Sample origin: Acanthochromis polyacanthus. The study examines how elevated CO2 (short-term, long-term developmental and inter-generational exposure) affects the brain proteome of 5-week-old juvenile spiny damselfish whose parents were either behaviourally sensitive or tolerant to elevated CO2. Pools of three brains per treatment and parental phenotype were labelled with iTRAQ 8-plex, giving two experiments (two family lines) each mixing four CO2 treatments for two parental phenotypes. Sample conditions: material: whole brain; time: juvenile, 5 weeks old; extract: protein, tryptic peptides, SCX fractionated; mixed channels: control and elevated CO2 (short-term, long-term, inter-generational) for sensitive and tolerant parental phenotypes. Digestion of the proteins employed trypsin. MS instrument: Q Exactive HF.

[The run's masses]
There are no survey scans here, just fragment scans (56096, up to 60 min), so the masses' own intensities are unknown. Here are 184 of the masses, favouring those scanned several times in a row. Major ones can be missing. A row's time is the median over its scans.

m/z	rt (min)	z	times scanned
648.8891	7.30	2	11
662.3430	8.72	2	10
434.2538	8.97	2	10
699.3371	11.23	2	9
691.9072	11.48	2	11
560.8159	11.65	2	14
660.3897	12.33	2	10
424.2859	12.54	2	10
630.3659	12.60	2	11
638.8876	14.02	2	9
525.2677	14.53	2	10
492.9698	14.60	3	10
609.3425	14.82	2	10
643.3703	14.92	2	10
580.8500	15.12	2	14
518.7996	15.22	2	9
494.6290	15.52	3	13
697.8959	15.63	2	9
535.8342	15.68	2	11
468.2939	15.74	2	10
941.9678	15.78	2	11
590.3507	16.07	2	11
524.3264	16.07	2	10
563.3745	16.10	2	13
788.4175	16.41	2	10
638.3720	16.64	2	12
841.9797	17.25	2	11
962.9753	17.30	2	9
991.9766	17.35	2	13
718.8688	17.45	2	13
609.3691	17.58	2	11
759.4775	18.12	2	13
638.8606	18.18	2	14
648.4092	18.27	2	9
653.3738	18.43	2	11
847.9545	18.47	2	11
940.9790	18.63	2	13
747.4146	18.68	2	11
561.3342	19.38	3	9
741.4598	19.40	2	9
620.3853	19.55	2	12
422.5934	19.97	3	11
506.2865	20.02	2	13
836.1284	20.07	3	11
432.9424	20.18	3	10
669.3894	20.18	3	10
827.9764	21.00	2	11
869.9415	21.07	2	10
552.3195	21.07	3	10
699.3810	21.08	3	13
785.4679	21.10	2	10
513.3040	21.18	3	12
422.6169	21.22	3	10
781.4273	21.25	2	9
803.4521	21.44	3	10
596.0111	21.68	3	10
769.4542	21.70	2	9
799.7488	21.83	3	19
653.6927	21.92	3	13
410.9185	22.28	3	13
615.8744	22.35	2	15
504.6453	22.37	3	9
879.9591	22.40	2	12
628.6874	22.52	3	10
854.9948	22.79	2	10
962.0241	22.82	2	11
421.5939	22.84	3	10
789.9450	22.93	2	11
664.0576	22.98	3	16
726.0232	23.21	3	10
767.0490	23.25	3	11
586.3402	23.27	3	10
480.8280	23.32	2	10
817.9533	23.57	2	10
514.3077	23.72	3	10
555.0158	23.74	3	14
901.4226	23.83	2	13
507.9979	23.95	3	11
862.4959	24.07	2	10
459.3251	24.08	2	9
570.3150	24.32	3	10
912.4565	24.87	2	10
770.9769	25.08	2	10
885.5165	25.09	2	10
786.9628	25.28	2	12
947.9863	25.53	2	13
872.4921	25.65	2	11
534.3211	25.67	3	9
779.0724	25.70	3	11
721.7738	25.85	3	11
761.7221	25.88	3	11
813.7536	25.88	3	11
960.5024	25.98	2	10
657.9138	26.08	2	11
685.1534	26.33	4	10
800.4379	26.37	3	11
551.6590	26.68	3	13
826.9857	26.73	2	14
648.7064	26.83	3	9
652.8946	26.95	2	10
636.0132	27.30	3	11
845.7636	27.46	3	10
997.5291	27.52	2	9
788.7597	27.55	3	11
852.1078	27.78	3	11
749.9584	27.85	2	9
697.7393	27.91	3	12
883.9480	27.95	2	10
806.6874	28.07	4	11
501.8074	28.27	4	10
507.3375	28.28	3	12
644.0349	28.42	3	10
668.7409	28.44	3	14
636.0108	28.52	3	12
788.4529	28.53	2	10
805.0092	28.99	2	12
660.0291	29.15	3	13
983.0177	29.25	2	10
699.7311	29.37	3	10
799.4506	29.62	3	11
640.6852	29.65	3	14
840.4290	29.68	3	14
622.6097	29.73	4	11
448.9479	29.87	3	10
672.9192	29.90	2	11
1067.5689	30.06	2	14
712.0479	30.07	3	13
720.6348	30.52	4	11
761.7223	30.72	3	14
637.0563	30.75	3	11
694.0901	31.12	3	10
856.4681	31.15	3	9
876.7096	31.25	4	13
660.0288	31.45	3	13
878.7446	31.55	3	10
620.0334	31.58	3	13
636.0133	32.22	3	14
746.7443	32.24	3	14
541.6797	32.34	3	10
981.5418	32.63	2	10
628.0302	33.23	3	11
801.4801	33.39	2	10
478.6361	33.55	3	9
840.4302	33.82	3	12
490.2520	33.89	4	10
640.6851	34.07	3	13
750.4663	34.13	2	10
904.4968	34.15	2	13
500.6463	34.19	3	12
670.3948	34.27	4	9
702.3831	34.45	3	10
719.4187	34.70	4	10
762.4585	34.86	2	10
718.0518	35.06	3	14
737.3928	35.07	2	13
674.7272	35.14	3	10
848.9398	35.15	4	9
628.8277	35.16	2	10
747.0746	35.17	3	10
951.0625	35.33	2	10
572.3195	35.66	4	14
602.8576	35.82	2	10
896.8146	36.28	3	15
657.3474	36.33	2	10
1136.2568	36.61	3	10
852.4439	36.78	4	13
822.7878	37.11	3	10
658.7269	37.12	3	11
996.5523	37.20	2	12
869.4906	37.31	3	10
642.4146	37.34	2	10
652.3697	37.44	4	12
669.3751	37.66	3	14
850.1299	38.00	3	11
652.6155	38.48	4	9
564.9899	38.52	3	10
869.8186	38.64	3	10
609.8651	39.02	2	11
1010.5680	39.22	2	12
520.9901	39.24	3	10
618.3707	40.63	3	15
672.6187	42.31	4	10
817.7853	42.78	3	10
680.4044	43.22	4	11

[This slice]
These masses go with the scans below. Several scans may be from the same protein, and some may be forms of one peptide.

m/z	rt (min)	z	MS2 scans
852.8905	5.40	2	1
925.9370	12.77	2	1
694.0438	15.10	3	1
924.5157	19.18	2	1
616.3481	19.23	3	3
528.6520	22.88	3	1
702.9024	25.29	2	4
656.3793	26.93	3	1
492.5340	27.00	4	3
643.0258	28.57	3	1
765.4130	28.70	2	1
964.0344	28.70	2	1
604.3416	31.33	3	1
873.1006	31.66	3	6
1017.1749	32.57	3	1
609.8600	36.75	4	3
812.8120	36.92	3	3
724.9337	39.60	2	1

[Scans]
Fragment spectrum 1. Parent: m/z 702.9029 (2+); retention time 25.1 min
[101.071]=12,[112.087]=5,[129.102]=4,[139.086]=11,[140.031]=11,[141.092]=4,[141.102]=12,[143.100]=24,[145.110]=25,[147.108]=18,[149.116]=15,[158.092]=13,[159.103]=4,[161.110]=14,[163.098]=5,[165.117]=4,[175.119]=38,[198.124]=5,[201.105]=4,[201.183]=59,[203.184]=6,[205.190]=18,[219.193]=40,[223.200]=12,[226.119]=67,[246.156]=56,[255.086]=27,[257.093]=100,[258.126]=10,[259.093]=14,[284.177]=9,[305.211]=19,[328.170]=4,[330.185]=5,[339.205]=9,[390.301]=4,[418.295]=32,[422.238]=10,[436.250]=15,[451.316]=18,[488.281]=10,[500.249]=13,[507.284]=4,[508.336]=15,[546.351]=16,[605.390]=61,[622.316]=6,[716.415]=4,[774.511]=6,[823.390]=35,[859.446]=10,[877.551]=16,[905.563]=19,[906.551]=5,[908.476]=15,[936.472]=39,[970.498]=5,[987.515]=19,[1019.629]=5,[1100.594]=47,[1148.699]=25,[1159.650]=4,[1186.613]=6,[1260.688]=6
Proposed peptide: [iTRAQ8plex]-LQIEELEAR (98%)
From: NADH dehydrogenase [ubiquinone] 1 alpha subcomplex subunit 13 (A0A3Q1F6X1)
Assignments:
246.156	y2
175.119	y1
418.295	b1
305.211	tag ion
987.515	y8
546.351	b2
158.092	y1-NH3
101.071	imm Q
859.446	y7
488.281	y4
970.498	y8-NH3
112.087	imm R-NH3
390.301	a1
1159.650	b7
Probable second peptide in the scan: [iTRAQ8plex]-MADSGGLPQLTQPGK[iTRAQ8plex]/3 at m/z 703.39, with y1 451.316, y2 508.336, y3 605.390, b3 622.316, b6 823.390, b7 936.472

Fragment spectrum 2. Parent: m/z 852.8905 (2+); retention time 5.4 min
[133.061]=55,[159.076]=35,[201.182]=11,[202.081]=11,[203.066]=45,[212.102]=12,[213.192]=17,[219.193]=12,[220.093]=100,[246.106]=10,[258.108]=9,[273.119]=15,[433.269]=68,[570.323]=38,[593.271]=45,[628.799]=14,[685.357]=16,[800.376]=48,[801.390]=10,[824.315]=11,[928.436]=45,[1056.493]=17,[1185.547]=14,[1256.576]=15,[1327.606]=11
Proposed peptide: [iTRAQ8plex]-QHDDQQEAASASN (99%)
From: Iron-sulfur cluster assembly enzyme b (A0A3Q1F2H0)
Assignments:
220.093	y2
433.269	b1
133.061	y1
800.376	b4
203.066	y2-NH3
928.436	b5
593.271	b7(2+)
570.323	b2
159.076	int(AS)
1056.493	b6
685.357	b3
1256.576	b8
273.119	y3-H2O
628.799	b8(2+)
1185.547	b7
202.081	y2-H2O
1327.606	b9
246.106	int(SAS)
258.108	int(QE)

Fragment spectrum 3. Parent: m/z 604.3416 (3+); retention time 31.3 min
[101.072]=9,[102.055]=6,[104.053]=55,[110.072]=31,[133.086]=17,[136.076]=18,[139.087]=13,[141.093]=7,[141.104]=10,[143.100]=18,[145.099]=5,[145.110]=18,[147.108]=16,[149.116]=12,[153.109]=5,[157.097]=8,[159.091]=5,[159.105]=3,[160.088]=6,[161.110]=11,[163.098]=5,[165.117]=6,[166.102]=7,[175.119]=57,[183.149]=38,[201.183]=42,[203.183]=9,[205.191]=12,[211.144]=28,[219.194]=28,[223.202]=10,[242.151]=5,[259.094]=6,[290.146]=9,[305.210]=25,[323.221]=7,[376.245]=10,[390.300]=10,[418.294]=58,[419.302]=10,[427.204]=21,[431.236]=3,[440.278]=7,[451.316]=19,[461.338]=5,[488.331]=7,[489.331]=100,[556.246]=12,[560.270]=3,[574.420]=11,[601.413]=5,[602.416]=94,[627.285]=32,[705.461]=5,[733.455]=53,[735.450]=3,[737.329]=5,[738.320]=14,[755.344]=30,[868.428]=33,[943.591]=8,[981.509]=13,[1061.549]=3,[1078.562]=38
Proposed peptide: [iTRAQ8plex]-IALMPLLQAEHDR (99%)
From: NADH dehydrogenase [ubiquinone] 1 alpha subcomplex subunit 13 (A0A3Q1F6X1)
Assignments:
489.331	b2
602.416	b3
418.294	b1
175.119	y1
104.053	imm M
733.455	b4
183.149	int(PL-CO)
1078.562	y9
868.428	y7
627.285	y5
110.072	imm H
755.344	y6
211.144	int(PL)
305.210	tag ion
427.204	y3
738.320	y6-NH3
981.509	y8
556.246	y4
574.420	a3
390.300	a1
101.072	imm Q
290.146	y2
943.591	b6
102.055	imm E
705.461	a4
461.338	a2
737.329	y6-H2O
242.151	int(LQ)
1061.549	y9-NH3

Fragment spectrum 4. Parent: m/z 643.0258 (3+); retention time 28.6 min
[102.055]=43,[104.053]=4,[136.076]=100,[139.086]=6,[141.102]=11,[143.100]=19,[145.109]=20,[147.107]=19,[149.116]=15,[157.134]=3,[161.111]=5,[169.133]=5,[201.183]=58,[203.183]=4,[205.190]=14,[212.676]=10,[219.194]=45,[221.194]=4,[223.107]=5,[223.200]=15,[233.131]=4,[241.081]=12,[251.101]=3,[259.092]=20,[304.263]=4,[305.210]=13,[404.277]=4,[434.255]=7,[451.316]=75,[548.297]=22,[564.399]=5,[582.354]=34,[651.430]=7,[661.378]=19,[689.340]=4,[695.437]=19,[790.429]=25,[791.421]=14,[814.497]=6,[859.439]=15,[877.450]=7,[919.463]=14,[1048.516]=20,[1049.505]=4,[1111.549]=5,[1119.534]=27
Proposed peptide: [iTRAQ8plex]-ENLEEEAILMK[iTRAQ8plex] (99%)
From: NADH dehydrogenase [ubiquinone] 1 alpha subcomplex subunit 13 (A0A3Q1F6X1)
Assignments:
451.316	y1
102.055	imm E
582.354	y2
1119.534	b7
790.429	b4
548.297	b2
1048.516	b6
695.437	y3
661.378	b3
919.463	b5
305.210	tag ion
434.255	b1
104.053	imm M

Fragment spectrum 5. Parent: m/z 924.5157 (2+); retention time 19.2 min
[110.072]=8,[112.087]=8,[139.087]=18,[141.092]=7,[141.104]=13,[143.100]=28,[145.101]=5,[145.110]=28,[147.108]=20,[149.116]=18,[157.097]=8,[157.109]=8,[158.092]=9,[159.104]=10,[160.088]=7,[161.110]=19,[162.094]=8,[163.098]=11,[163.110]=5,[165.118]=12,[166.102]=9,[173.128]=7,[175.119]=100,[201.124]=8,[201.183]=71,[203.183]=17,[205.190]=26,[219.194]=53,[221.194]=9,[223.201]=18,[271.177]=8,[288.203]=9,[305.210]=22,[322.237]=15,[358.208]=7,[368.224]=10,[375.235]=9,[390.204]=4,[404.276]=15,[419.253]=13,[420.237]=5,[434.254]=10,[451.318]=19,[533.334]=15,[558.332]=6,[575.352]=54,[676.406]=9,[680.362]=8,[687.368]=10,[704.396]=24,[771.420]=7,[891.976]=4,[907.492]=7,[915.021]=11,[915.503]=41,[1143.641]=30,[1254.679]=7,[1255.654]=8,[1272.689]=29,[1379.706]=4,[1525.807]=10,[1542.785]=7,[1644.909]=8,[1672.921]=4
Proposed peptide: [iTRAQ8plex]-NREPTQLESLSIR via the M+1 peak (99%)
From: Small nuclear ribonucleoprotein Sm D1 (A0A3Q1GN41)
Assignments:
175.119	y1
575.352	b2
915.503	precursor-NH3(2+)
1143.641	b7
1272.689	b8
704.396	b3
305.210	tag ion
419.253	b1
915.021	precursor-H2O(2+)
687.368	b3-NH3
158.092	y1-NH3
288.203	y2
375.235	y3
676.406	a3
271.177	y2-NH3
112.087	imm R-NH3
157.109	y1-H2O
1255.654	b8-NH3
201.124	int(SL)
680.362	b9(2+)
1254.679	b8-H2O
358.208	y3-NH3
771.420	b11-H2O(2+)
173.128	int(SL-CO)
558.332	b2-NH3
1672.921	b12

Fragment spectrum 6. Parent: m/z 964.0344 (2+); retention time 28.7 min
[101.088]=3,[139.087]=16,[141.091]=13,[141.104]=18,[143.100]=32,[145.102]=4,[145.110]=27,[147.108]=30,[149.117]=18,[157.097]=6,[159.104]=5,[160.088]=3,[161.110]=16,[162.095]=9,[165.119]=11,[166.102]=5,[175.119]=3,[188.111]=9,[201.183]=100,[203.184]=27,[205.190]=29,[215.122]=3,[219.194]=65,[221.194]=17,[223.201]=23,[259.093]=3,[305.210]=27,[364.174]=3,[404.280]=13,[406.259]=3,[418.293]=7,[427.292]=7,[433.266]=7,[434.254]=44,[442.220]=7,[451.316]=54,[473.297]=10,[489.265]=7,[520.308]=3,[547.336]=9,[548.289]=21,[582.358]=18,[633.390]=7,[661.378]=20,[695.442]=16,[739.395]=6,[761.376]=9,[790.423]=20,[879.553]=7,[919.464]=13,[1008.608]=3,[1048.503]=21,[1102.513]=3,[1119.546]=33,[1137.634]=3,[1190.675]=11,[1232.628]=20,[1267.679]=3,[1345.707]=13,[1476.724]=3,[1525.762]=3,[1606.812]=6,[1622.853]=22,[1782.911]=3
The same neutral mass as scan 4, in a different charge state and at about the same time. Shared peaks include that scan's b3, b4, b5, b6, b7, y1, y2 and y3.
Proposed peptide: [iTRAQ8plex]-ENLEEEAILMK[iTRAQ8plex] (99%)
From: NADH dehydrogenase [ubiquinone] 1 alpha subcomplex subunit 13 (A0A3Q1F6X1)
Assignments:
451.316	y1
434.254	b1
1119.546	b7
305.210	tag ion
548.289	b2
1048.503	b6
1232.628	b8
790.423	b4
661.378	b3
582.358	y2
695.442	y3
919.464	b5
1345.707	b9
633.390	a3
879.553	y5
1137.634	y7
520.308	a2
406.259	a1
1102.513	b7-NH3
1008.608	y6

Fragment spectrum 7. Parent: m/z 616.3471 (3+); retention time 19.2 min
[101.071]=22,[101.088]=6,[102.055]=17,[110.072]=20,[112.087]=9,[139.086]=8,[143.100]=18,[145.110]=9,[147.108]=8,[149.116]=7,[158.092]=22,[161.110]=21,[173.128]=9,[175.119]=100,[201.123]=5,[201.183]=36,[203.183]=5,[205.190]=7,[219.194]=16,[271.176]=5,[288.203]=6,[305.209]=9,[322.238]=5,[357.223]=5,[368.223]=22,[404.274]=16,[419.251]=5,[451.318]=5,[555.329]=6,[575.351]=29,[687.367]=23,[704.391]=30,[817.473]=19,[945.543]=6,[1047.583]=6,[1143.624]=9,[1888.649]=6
Proposed peptide: [iTRAQ8plex]-NREPTQLESLSIR (99%)
From: Small nuclear ribonucleoprotein Sm D1 (A0A3Q1GN41)
Assignments:
175.119	y1
704.391	b3
575.351	b2
687.367	b3-NH3
101.071	imm Q
158.092	y1-NH3
817.473	y7
102.055	imm E
173.128	int(SL-CO)
112.087	imm R-NH3
1143.624	b7
305.209	tag ion
288.203	y2
945.543	y8
271.176	y2-NH3
201.123	int(SL)
419.251	b1
357.223	y3-H2O

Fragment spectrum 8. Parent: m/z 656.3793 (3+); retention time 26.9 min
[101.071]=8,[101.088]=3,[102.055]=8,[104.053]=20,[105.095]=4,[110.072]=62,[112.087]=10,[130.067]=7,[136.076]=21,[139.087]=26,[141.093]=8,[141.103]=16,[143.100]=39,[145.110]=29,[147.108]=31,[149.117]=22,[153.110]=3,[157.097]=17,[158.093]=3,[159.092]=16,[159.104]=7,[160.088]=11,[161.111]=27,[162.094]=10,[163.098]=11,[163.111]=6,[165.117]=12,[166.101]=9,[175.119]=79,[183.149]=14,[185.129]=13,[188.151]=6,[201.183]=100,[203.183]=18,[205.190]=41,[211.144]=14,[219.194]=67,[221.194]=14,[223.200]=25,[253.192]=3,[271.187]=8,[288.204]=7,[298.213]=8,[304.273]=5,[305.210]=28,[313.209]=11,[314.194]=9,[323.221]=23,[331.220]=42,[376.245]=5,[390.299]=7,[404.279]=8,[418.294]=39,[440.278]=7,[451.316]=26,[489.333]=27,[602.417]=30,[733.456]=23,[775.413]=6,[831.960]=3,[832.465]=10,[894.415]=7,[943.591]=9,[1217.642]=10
Relative to scan 3, the neutral mass is about 156.11 Da heavier. Shared peaks include that scan's b1, b2, b3, b4, b6 and y1.
Proposed peptide: [iTRAQ8plex]-IALMPLLQAEHDRR (99%)
From: NADH dehydrogenase [ubiquinone] 1 alpha subcomplex subunit 13 (A0A3Q1F6X1)
Assignments:
175.119	y1
110.072	imm H
331.220	y2
418.294	b1
602.417	b3
305.210	tag ion
489.333	b2
733.456	b4
104.053	imm M
313.209	y2-H2O
112.087	imm R-NH3
1217.642	y10-NH3
314.194	y2-NH3
943.591	b6
101.071	imm Q
102.055	imm E
894.415	y7-NH3
390.299	a1
775.413	y13(2+)
158.093	y1-NH3

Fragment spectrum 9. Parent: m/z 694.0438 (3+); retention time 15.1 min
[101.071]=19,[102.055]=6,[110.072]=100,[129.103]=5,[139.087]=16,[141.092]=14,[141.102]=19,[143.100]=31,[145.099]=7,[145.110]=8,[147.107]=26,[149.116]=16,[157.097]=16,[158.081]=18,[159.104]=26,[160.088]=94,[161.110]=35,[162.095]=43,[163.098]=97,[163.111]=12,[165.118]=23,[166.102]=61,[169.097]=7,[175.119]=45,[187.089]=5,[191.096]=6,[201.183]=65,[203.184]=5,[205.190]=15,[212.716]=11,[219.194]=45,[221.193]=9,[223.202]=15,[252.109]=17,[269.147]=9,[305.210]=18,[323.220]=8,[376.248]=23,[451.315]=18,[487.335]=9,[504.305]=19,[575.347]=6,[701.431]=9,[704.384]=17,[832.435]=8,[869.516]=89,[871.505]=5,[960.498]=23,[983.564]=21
Proposed peptide: [iTRAQ8plex]-AQAEQQHNPAASAAIIR (99%)
From: CCR4-NOT transcription complex subunit 1 (A0A3Q1EI49)
Assignments:
110.072	imm H
869.516	y9
175.119	y1
376.248	b1
960.498	b6
983.564	y10
504.305	b2
101.071	imm Q
305.210	tag ion
704.384	b4
701.431	y7
832.435	b5
102.055	imm E
575.347	b3

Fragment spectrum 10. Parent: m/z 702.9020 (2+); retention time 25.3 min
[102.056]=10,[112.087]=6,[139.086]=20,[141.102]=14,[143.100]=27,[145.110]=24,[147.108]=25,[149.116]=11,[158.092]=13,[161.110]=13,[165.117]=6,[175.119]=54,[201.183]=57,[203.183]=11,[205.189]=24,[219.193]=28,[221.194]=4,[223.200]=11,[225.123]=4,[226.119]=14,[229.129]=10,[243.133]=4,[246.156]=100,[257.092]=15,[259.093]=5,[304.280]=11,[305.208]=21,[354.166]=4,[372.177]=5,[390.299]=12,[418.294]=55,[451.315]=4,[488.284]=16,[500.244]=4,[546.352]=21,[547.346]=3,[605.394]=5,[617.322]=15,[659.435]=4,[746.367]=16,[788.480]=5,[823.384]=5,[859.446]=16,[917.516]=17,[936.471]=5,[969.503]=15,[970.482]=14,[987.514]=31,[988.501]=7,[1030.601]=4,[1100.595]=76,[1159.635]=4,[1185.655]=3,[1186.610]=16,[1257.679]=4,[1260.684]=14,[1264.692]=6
The same precursor as scan 1 and at about the same time. Recurring here: scan 1's b1, b2, b7, y1, y2, y4, y7 and y8.
Proposed peptide: [iTRAQ8plex]-LQIEELEAR (99%)
From: NADH dehydrogenase [ubiquinone] 1 alpha subcomplex subunit 13 (A0A3Q1F6X1)
Assignments:
246.156	y2
418.294	b1
175.119	y1
987.514	y8
546.352	b2
305.208	tag ion
917.516	b5
859.446	y7
488.284	y4
746.367	y6
617.322	y5
969.503	y8-H2O
970.482	y8-NH3
158.092	y1-NH3
390.299	a1
102.056	imm E
229.129	y2-NH3
112.087	imm R-NH3
259.093	int(EE)
788.480	b4
372.177	int(IEE)
225.123	int(IE-H2O)
659.435	b3
243.133	int(IE)
1030.601	b6
354.166	int(IEE-H2O)
1159.635	b7

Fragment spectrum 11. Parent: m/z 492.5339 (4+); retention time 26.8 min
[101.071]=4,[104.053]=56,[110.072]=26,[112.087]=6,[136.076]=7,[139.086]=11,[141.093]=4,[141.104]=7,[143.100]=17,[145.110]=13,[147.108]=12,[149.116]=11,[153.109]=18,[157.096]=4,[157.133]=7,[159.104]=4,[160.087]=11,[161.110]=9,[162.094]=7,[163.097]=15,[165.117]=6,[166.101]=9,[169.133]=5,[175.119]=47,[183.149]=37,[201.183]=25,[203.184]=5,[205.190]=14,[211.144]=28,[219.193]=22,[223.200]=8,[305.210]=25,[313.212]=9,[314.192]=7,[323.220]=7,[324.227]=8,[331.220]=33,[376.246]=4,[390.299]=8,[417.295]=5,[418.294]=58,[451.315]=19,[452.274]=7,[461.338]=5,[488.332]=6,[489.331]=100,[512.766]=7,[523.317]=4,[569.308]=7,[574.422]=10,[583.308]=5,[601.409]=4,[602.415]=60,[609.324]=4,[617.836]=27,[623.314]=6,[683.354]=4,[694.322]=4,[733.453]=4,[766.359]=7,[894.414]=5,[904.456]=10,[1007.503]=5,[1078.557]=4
Same neutral mass as scan 8, in a different charge state and at about the same time. Shared peaks include scan 8's b1, b2, b3, b4, y1 and y2.
Proposed peptide: [iTRAQ8plex]-IALMPLLQAEHDRR (99%)
From: NADH dehydrogenase [ubiquinone] 1 alpha subcomplex subunit 13 (A0A3Q1F6X1)
Assignments:
489.331	b2
602.415	b3
418.294	b1
104.053	imm M
175.119	y1
183.149	int(PL-CO)
331.220	y2
211.144	int(PL)
617.836	y10(2+)
110.072	imm H
305.210	tag ion
574.422	a3
390.299	a1
324.227	int(PLL)
512.766	y8(2+)
766.359	y6-NH3
314.192	y2-NH3
569.308	y9(2+)
112.087	imm R-NH3
1007.503	y8-NH3
583.308	y4
461.338	a2
894.414	y7-NH3
683.354	y11(2+)
733.453	b4
101.071	imm Q
609.324	y10-NH3(2+)

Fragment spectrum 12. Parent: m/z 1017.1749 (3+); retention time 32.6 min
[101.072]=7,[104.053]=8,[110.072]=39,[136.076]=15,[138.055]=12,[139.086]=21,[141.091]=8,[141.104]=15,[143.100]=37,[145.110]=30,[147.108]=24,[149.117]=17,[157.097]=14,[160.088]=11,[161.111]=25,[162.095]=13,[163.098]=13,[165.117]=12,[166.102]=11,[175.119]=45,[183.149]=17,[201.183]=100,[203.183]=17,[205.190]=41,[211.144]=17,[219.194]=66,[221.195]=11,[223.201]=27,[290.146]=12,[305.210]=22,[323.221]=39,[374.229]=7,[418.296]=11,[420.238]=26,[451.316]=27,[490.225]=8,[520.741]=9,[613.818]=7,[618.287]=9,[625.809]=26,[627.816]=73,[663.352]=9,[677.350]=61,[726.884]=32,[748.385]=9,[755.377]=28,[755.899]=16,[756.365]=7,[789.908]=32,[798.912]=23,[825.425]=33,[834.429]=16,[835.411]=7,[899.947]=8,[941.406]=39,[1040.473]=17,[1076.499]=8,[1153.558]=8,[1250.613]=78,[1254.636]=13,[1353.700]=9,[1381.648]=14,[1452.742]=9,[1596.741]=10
Proposed peptide: unassigned

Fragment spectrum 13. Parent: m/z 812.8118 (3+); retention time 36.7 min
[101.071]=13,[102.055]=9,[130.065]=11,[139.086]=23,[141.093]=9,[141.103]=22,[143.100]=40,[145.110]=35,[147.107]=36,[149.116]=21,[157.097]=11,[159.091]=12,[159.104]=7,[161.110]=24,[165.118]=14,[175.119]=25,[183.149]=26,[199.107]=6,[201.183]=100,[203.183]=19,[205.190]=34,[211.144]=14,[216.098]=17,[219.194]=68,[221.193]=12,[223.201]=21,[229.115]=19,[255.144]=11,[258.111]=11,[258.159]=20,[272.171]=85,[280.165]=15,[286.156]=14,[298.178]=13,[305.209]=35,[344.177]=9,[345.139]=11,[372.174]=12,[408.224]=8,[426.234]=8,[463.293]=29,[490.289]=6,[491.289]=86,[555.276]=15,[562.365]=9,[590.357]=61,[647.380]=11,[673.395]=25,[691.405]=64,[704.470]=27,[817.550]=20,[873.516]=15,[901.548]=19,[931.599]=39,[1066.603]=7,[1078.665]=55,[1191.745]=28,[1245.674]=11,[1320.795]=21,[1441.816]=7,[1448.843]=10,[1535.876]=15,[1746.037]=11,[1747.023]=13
Proposed peptide: [iTRAQ8plex]-WVTPLSQELFNLK[iTRAQ8plex]PR (99%)
From: NADH dehydrogenase [ubiquinone] 1 alpha subcomplex subunit 13 (A0A3Q1F6X1)
Assignments:
491.289	b1
272.171	y2
691.405	b3
590.357	b2
1078.665	y6
931.599	y5
305.209	tag ion
463.293	a1
1191.745	y7
704.470	y3
183.149	int(PL-CO)
175.119	y1
673.395	b3-H2O
1320.795	y8
817.550	y4
901.548	b5
216.098	int(SQ)
1535.876	y10
555.276	int(PLSQE)
873.516	y12(2+)
211.144	int(PL)
101.071	imm Q
159.091	imm W
1746.037	y12
1245.674	b8
255.144	y2-NH3
345.139	int(SQE)
1448.843	y9
102.055	imm E
562.365	a2
426.234	int(PLSQ)
199.107	int(TP)

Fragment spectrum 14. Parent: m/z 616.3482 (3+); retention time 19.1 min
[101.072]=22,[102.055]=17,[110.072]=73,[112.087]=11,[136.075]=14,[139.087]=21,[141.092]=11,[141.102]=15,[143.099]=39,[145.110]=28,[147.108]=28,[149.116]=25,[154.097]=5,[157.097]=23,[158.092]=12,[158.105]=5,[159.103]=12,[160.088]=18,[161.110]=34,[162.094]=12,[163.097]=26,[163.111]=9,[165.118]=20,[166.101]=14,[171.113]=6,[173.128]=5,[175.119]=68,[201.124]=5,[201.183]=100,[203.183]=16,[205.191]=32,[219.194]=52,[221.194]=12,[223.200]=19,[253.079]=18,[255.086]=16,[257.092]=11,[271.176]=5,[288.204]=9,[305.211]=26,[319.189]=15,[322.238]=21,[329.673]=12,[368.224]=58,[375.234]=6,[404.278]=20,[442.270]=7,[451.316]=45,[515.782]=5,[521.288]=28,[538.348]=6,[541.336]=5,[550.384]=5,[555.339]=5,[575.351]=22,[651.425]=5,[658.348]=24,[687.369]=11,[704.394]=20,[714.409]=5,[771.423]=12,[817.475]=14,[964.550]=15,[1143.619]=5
Same precursor as scan 7 and at about the same time. The peaks in common include that scan's b2, b3, y1, y2 and y7.
Proposed peptide: [iTRAQ8plex]-NREPTQLESLSIR (90%)
From: Small nuclear ribonucleoprotein Sm D1 (A0A3Q1GN41)
Assignments:
175.119	y1
305.211	tag ion
575.351	b2
101.072	imm Q
704.394	b3
102.055	imm E
817.475	y7
771.423	b11-H2O(2+)
158.092	y1-NH3
687.369	b3-NH3
112.087	imm R-NH3
288.204	y2
375.234	y3
271.176	y2-NH3
1143.619	y10
515.782	b6(2+)

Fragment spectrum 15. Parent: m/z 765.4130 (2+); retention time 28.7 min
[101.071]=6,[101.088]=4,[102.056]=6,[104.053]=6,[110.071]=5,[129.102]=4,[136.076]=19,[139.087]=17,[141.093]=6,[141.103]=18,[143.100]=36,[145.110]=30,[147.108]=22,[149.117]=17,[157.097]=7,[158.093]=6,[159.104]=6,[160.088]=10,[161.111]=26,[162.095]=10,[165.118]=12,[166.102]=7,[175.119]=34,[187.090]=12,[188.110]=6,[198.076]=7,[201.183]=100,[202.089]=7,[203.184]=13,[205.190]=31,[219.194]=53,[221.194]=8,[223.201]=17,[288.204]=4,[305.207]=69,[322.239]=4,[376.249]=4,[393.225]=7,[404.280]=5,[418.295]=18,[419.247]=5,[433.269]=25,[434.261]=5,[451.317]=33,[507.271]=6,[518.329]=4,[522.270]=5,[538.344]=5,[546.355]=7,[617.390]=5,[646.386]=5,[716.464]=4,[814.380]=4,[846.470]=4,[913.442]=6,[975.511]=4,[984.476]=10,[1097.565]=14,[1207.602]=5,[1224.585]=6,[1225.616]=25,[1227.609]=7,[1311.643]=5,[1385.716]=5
Proposed peptide: [iTRAQ8plex]-QLAVYEEFAR (99%)
From: CCR4-NOT transcription complex subunit 1 (A0A3Q1EI49)
Assignments:
175.119	y1
433.269	b1
136.076	imm Y
1097.565	y9
984.476	y8
546.355	b2
393.225	y3
102.056	imm E
158.093	y1-NH3
913.442	y7
101.071	imm Q
522.270	y4
617.390	b3
716.464	b4
814.380	y6

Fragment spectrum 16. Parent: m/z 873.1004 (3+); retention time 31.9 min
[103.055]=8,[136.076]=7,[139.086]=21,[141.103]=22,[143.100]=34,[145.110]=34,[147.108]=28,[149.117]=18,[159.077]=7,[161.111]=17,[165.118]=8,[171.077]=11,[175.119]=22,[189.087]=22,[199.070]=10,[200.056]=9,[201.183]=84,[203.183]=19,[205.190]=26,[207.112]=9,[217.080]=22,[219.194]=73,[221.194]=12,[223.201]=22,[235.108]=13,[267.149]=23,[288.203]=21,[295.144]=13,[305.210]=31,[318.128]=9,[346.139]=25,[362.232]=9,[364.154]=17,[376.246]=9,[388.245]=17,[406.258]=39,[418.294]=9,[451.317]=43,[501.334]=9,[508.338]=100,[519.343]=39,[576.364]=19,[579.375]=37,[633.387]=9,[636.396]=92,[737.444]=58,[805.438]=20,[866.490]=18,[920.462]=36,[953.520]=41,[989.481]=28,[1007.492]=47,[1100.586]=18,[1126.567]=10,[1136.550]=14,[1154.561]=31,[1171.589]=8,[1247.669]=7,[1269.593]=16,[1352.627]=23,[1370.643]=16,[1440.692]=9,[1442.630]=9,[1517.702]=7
Proposed peptide: none found

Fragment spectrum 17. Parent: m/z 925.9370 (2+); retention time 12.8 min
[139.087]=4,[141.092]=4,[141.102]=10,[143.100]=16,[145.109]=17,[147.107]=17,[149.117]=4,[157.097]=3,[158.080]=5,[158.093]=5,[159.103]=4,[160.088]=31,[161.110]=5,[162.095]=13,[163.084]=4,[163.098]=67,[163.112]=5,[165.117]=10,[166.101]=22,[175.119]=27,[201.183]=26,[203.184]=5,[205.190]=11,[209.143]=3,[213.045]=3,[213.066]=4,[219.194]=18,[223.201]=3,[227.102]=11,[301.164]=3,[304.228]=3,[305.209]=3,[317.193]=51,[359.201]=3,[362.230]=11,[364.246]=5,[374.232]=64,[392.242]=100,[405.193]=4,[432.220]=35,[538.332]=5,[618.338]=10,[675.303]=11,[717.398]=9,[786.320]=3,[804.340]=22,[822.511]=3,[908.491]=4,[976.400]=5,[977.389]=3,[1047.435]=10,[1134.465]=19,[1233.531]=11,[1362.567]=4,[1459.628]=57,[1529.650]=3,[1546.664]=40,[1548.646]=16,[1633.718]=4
Proposed peptide: [iTRAQ8plex]-SPEVSAGDEQDDAAR (99%)
From: Caldesmon 1b (A0A3Q1FV59)
Assignments:
392.242	b1
1459.628	y14
317.193	y3
432.220	y4
175.119	y1
804.340	y7
1134.465	y11
227.102	int(PE)
1233.531	y12
675.303	y6
618.338	b3
1047.435	y10
364.246	a1
976.400	y9
158.093	y1-NH3
1362.567	y13

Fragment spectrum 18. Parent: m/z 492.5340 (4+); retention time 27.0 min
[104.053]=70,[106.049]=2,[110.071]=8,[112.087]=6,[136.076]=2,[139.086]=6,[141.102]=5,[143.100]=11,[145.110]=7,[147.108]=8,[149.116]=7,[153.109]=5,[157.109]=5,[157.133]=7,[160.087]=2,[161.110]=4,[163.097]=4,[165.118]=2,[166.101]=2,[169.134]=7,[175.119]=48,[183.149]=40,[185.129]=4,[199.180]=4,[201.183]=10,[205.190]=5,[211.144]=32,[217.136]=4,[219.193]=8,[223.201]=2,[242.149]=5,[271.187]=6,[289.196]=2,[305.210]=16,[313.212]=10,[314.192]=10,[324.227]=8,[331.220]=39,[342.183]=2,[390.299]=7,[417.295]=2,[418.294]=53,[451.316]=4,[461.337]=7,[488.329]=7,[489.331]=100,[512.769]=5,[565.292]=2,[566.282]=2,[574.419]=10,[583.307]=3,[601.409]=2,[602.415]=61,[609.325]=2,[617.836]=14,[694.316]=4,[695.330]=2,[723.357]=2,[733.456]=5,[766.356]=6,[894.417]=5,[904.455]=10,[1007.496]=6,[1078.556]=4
The same precursor as scan 11 and at about the same time. Recurring here: scan 11's b2, b3, b4, y1, y2, y4, y8(2+) and y10(2+).
Proposed peptide: [iTRAQ8plex]-IALMPLLQAEHDRR (99%)
From: NADH dehydrogenase [ubiquinone] 1 alpha subcomplex subunit 13 (A0A3Q1F6X1)
Assignments:
489.331	b2
104.053	imm M
602.415	b3
418.294	b1
175.119	y1
183.149	int(PL-CO)
331.220	y2
211.144	int(PL)
305.210	tag ion
617.836	y10(2+)
313.212	y2-H2O
314.192	y2-NH3
574.419	a3
110.071	imm H
324.227	int(PLL)
157.133	int(AL-CO)
390.299	a1
461.337	a2
112.087	imm R-NH3
766.356	y6-NH3
1007.496	y8-NH3
242.149	int(LQ)
157.109	y1-H2O
894.417	y7-NH3
512.769	y8(2+)
733.456	b4
185.129	int(AL)
583.307	y4
566.282	y4-NH3
342.183	y8(3+)
609.325	y10-NH3(2+)
695.330	y5-NH3
565.292	y4-H2O

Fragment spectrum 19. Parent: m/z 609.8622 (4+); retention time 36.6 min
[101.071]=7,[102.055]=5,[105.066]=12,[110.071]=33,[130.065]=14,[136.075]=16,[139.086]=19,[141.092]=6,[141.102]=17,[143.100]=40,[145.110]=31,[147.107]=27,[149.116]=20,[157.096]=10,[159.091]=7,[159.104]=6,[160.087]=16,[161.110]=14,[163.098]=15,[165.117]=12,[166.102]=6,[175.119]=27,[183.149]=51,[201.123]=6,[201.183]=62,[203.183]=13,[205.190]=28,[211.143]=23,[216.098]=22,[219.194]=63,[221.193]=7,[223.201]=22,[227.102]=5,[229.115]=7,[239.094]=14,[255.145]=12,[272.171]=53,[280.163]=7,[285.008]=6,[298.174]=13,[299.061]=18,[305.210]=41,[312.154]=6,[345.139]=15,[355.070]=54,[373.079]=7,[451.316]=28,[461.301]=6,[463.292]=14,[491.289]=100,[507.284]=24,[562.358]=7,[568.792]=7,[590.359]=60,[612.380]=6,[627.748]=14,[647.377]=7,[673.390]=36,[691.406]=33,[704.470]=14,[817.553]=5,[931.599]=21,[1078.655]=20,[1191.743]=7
Same neutral mass as scan 13, in a different charge state and at about the same time. The peaks in common include scan 13's b3, y1, y2, y3, y4, y5, y6 and y7.
Proposed peptide: [iTRAQ8plex]-WVTPLSQELFNLK[iTRAQ8plex]PR (99%)
From: NADH dehydrogenase [ubiquinone] 1 alpha subcomplex subunit 13 (A0A3Q1F6X1)
Assignments:
491.289	b1
590.359	b2
272.171	y2
305.210	tag ion
673.390	b3-H2O
691.406	b3
175.119	y1
931.599	y5
1078.655	y6
345.139	int(SQE)
463.292	a1
704.470	y3
298.174	int(VTP)
255.145	y2-NH3
280.163	int(VTP-H2O)
1191.743	y7
562.358	a2
101.071	imm Q
159.091	imm W
102.055	imm E
817.553	y4

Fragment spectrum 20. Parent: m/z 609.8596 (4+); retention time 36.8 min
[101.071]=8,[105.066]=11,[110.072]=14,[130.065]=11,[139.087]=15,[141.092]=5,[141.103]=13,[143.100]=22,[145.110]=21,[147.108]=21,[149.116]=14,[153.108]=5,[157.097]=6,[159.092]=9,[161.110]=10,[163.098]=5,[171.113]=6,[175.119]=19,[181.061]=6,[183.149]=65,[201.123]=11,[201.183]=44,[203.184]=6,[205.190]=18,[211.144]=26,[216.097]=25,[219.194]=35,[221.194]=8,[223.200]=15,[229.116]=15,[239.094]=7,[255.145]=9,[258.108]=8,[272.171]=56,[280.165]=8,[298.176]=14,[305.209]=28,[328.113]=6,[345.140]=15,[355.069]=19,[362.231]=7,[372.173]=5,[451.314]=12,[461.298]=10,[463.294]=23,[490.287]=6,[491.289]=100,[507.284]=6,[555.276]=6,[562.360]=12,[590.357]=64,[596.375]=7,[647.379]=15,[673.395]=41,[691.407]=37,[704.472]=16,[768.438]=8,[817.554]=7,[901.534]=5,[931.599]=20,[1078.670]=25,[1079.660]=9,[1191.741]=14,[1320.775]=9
Same neutral mass as scan 13, in a different charge state and at about the same time. The peaks in common include scan 13's y1, y2, y3, y4, y5, y6, y7 and y8.
Proposed peptide: [iTRAQ8plex]-WVTPLSQELFNLK[iTRAQ8plex]PR (99%)
From: NADH dehydrogenase [ubiquinone] 1 alpha subcomplex subunit 13 (A0A3Q1F6X1)
Assignments:
491.289	b1
183.149	int(PL-CO)
590.357	b2
272.171	y2
673.395	b3-H2O
691.407	b3
305.209	tag ion
211.144	int(PL)
1078.670	y6
216.097	int(SQ)
463.294	a1
931.599	y5
175.119	y1
704.472	y3
345.140	int(SQE)
1191.741	y7
298.176	int(VTP)
562.360	a2
201.123	int(VT)
159.092	imm W
255.145	y2-NH3
1320.775	y8
768.438	y10(2+)
258.108	int(QE)
280.165	int(VTP-H2O)
101.071	imm Q
817.554	y4
596.375	y7(2+)
555.276	int(PLSQE)
901.534	b5

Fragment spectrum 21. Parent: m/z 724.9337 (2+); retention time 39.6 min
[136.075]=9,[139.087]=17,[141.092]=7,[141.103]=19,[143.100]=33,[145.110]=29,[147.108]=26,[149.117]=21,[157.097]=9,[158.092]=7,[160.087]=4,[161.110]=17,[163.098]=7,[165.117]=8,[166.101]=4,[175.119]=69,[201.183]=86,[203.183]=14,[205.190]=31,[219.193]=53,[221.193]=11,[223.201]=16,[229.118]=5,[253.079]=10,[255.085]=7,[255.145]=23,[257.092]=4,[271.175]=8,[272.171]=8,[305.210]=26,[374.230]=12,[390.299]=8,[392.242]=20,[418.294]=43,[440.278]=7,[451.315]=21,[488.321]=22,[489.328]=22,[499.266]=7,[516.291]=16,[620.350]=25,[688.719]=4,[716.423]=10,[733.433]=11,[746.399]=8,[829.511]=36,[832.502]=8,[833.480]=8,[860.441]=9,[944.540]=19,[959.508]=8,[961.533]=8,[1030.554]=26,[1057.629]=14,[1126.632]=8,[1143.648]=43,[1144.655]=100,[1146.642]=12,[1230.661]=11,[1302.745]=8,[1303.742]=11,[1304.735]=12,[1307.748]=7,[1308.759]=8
Proposed peptide: [iTRAQ8plex]-SLDLVESLLR (99%)
From: CCR4-NOT transcription complex subunit 1 (A0A3Q1EI49)
Assignments:
175.119	y1
1143.648	b8-H2O
829.511	y7
1030.554	b7-H2O
305.210	tag ion
620.350	b3
488.321	y4
392.242	b1
944.540	y8
1057.629	y9
733.433	b4
716.423	y6
961.533	b6
832.502	b5
271.175	y2-NH3
158.092	y1-NH3

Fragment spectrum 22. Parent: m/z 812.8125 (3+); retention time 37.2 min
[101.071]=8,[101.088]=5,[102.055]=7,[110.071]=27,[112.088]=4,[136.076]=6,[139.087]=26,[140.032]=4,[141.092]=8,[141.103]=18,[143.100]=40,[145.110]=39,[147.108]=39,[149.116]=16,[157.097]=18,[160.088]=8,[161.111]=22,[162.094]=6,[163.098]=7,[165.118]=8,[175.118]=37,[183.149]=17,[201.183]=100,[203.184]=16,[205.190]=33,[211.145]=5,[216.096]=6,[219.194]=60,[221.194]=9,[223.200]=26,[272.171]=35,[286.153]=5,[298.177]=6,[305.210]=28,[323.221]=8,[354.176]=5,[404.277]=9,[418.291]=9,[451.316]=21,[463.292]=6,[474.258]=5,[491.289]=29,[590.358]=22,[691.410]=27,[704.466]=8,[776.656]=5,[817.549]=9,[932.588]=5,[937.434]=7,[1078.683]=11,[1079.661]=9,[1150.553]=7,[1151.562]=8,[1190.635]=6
The same precursor as scan 13 and at about the same time. Shared peaks include that scan's b1, b2, b3, y1, y2, y3, y4 and y6.
Proposed peptide: [iTRAQ8plex]-WVTPLSQELFNLK[iTRAQ8plex]PR (99%)
From: NADH dehydrogenase [ubiquinone] 1 alpha subcomplex subunit 13 (A0A3Q1F6X1)
Assignments:
175.118	y1
272.171	y2
491.289	b1
305.210	tag ion
691.410	b3
590.358	b2
1078.683	y6
817.549	y4
101.071	imm Q
704.466	y3
102.055	imm E
298.177	int(VTP)
463.292	a1
112.088	imm R-NH3

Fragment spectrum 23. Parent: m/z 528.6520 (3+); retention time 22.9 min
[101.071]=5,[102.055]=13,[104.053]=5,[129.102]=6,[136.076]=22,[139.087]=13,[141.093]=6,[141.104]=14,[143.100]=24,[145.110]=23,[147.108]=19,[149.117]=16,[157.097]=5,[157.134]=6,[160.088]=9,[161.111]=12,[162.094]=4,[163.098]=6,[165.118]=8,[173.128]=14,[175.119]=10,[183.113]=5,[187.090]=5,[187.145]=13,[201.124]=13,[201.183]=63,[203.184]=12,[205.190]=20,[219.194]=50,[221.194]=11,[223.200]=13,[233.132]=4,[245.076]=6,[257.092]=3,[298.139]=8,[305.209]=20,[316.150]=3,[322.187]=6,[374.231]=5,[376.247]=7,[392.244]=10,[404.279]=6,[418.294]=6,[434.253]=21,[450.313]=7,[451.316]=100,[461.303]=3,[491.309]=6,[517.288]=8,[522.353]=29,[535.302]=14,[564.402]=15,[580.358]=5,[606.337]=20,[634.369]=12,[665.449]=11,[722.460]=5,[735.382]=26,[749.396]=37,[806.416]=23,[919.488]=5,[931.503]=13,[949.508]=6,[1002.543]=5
Proposed peptide: [iTRAQ8plex]-SVDEALTIK[iTRAQ8plex] (98%)
From: Iron-sulfur cluster assembly enzyme b (A0A3Q1F2H0)
Assignments:
451.316	y1
735.382	b4
806.416	b5
305.209	tag ion
606.337	b3
564.402	y2
102.055	imm E
665.449	y3
392.244	b1
491.309	b2
919.488	b6
1002.543	b7-H2O

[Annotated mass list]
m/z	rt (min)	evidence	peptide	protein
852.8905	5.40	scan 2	[iTRAQ8plex]-QHDDQQEAASASN	Iron-sulfur cluster assembly enzyme b (A0A3Q1F2H0)
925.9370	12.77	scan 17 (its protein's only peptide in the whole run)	[iTRAQ8plex]-SPEVSAGDEQDDAAR	Caldesmon 1b (A0A3Q1FV59) (rests on one peptide)
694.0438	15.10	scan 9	[iTRAQ8plex]-AQAEQQHNPAASAAIIR	CCR4-NOT transcription complex subunit 1 (A0A3Q1EI49)
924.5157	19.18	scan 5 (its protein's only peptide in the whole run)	[iTRAQ8plex]-NREPTQLESLSIR via the M+1 peak	Small nuclear ribonucleoprotein Sm D1 (A0A3Q1GN41) (rests on one peptide)
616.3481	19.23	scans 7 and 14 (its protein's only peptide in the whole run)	[iTRAQ8plex]-NREPTQLESLSIR	Small nuclear ribonucleoprotein Sm D1 (A0A3Q1GN41) (rests on one peptide)
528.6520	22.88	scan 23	[iTRAQ8plex]-SVDEALTIK[iTRAQ8plex]	Iron-sulfur cluster assembly enzyme b (A0A3Q1F2H0)
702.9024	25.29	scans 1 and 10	[iTRAQ8plex]-LQIEELEAR	NADH dehydrogenase [ubiquinone] 1 alpha subcomplex subunit 13 (A0A3Q1F6X1)
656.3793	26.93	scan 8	[iTRAQ8plex]-IALMPLLQAEHDRR	NADH dehydrogenase [ubiquinone] 1 alpha subcomplex subunit 13 (A0A3Q1F6X1)
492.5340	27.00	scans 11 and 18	[iTRAQ8plex]-IALMPLLQAEHDRR	NADH dehydrogenase [ubiquinone] 1 alpha subcomplex subunit 13 (A0A3Q1F6X1)
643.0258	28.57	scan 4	[iTRAQ8plex]-ENLEEEAILMK[iTRAQ8plex]	NADH dehydrogenase [ubiquinone] 1 alpha subcomplex subunit 13 (A0A3Q1F6X1)
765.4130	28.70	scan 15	[iTRAQ8plex]-QLAVYEEFAR	CCR4-NOT transcription complex subunit 1 (A0A3Q1EI49)
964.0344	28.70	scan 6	[iTRAQ8plex]-ENLEEEAILMK[iTRAQ8plex]	NADH dehydrogenase [ubiquinone] 1 alpha subcomplex subunit 13 (A0A3Q1F6X1)
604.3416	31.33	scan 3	[iTRAQ8plex]-IALMPLLQAEHDR	NADH dehydrogenase [ubiquinone] 1 alpha subcomplex subunit 13 (A0A3Q1F6X1)
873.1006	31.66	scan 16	unknown	-
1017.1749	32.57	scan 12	unknown	-
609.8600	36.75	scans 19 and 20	[iTRAQ8plex]-WVTPLSQELFNLK[iTRAQ8plex]PR	NADH dehydrogenase [ubiquinone] 1 alpha subcomplex subunit 13 (A0A3Q1F6X1)
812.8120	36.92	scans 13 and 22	[iTRAQ8plex]-WVTPLSQELFNLK[iTRAQ8plex]PR	NADH dehydrogenase [ubiquinone] 1 alpha subcomplex subunit 13 (A0A3Q1F6X1)
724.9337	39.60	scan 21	[iTRAQ8plex]-SLDLVESLLR	CCR4-NOT transcription complex subunit 1 (A0A3Q1EI49)

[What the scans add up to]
- Scans 1, 3, 4, 6, 8, 10, 11, 13, 18, 19, 20 and 22: 5 peptides of NADH dehydrogenase [ubiquinone] 1 alpha subcomplex subunit 13 (A0A3Q1F6X1). These scans cover residues 60-82, 89-99 and 116-130 of its 144 residues.
- Scans 2 and 23: 2 peptides of Iron-sulfur cluster assembly enzyme b (A0A3Q1F2H0). These scans cover residues 109-117 and 153-165 of its 165 residues.
- Scans 9, 15 and 21: 3 peptides of CCR4-NOT transcription complex subunit 1 (A0A3Q1EI49). These scans cover residues 450-459, 1565-1574 and 1846-1862 of its 2309 residues.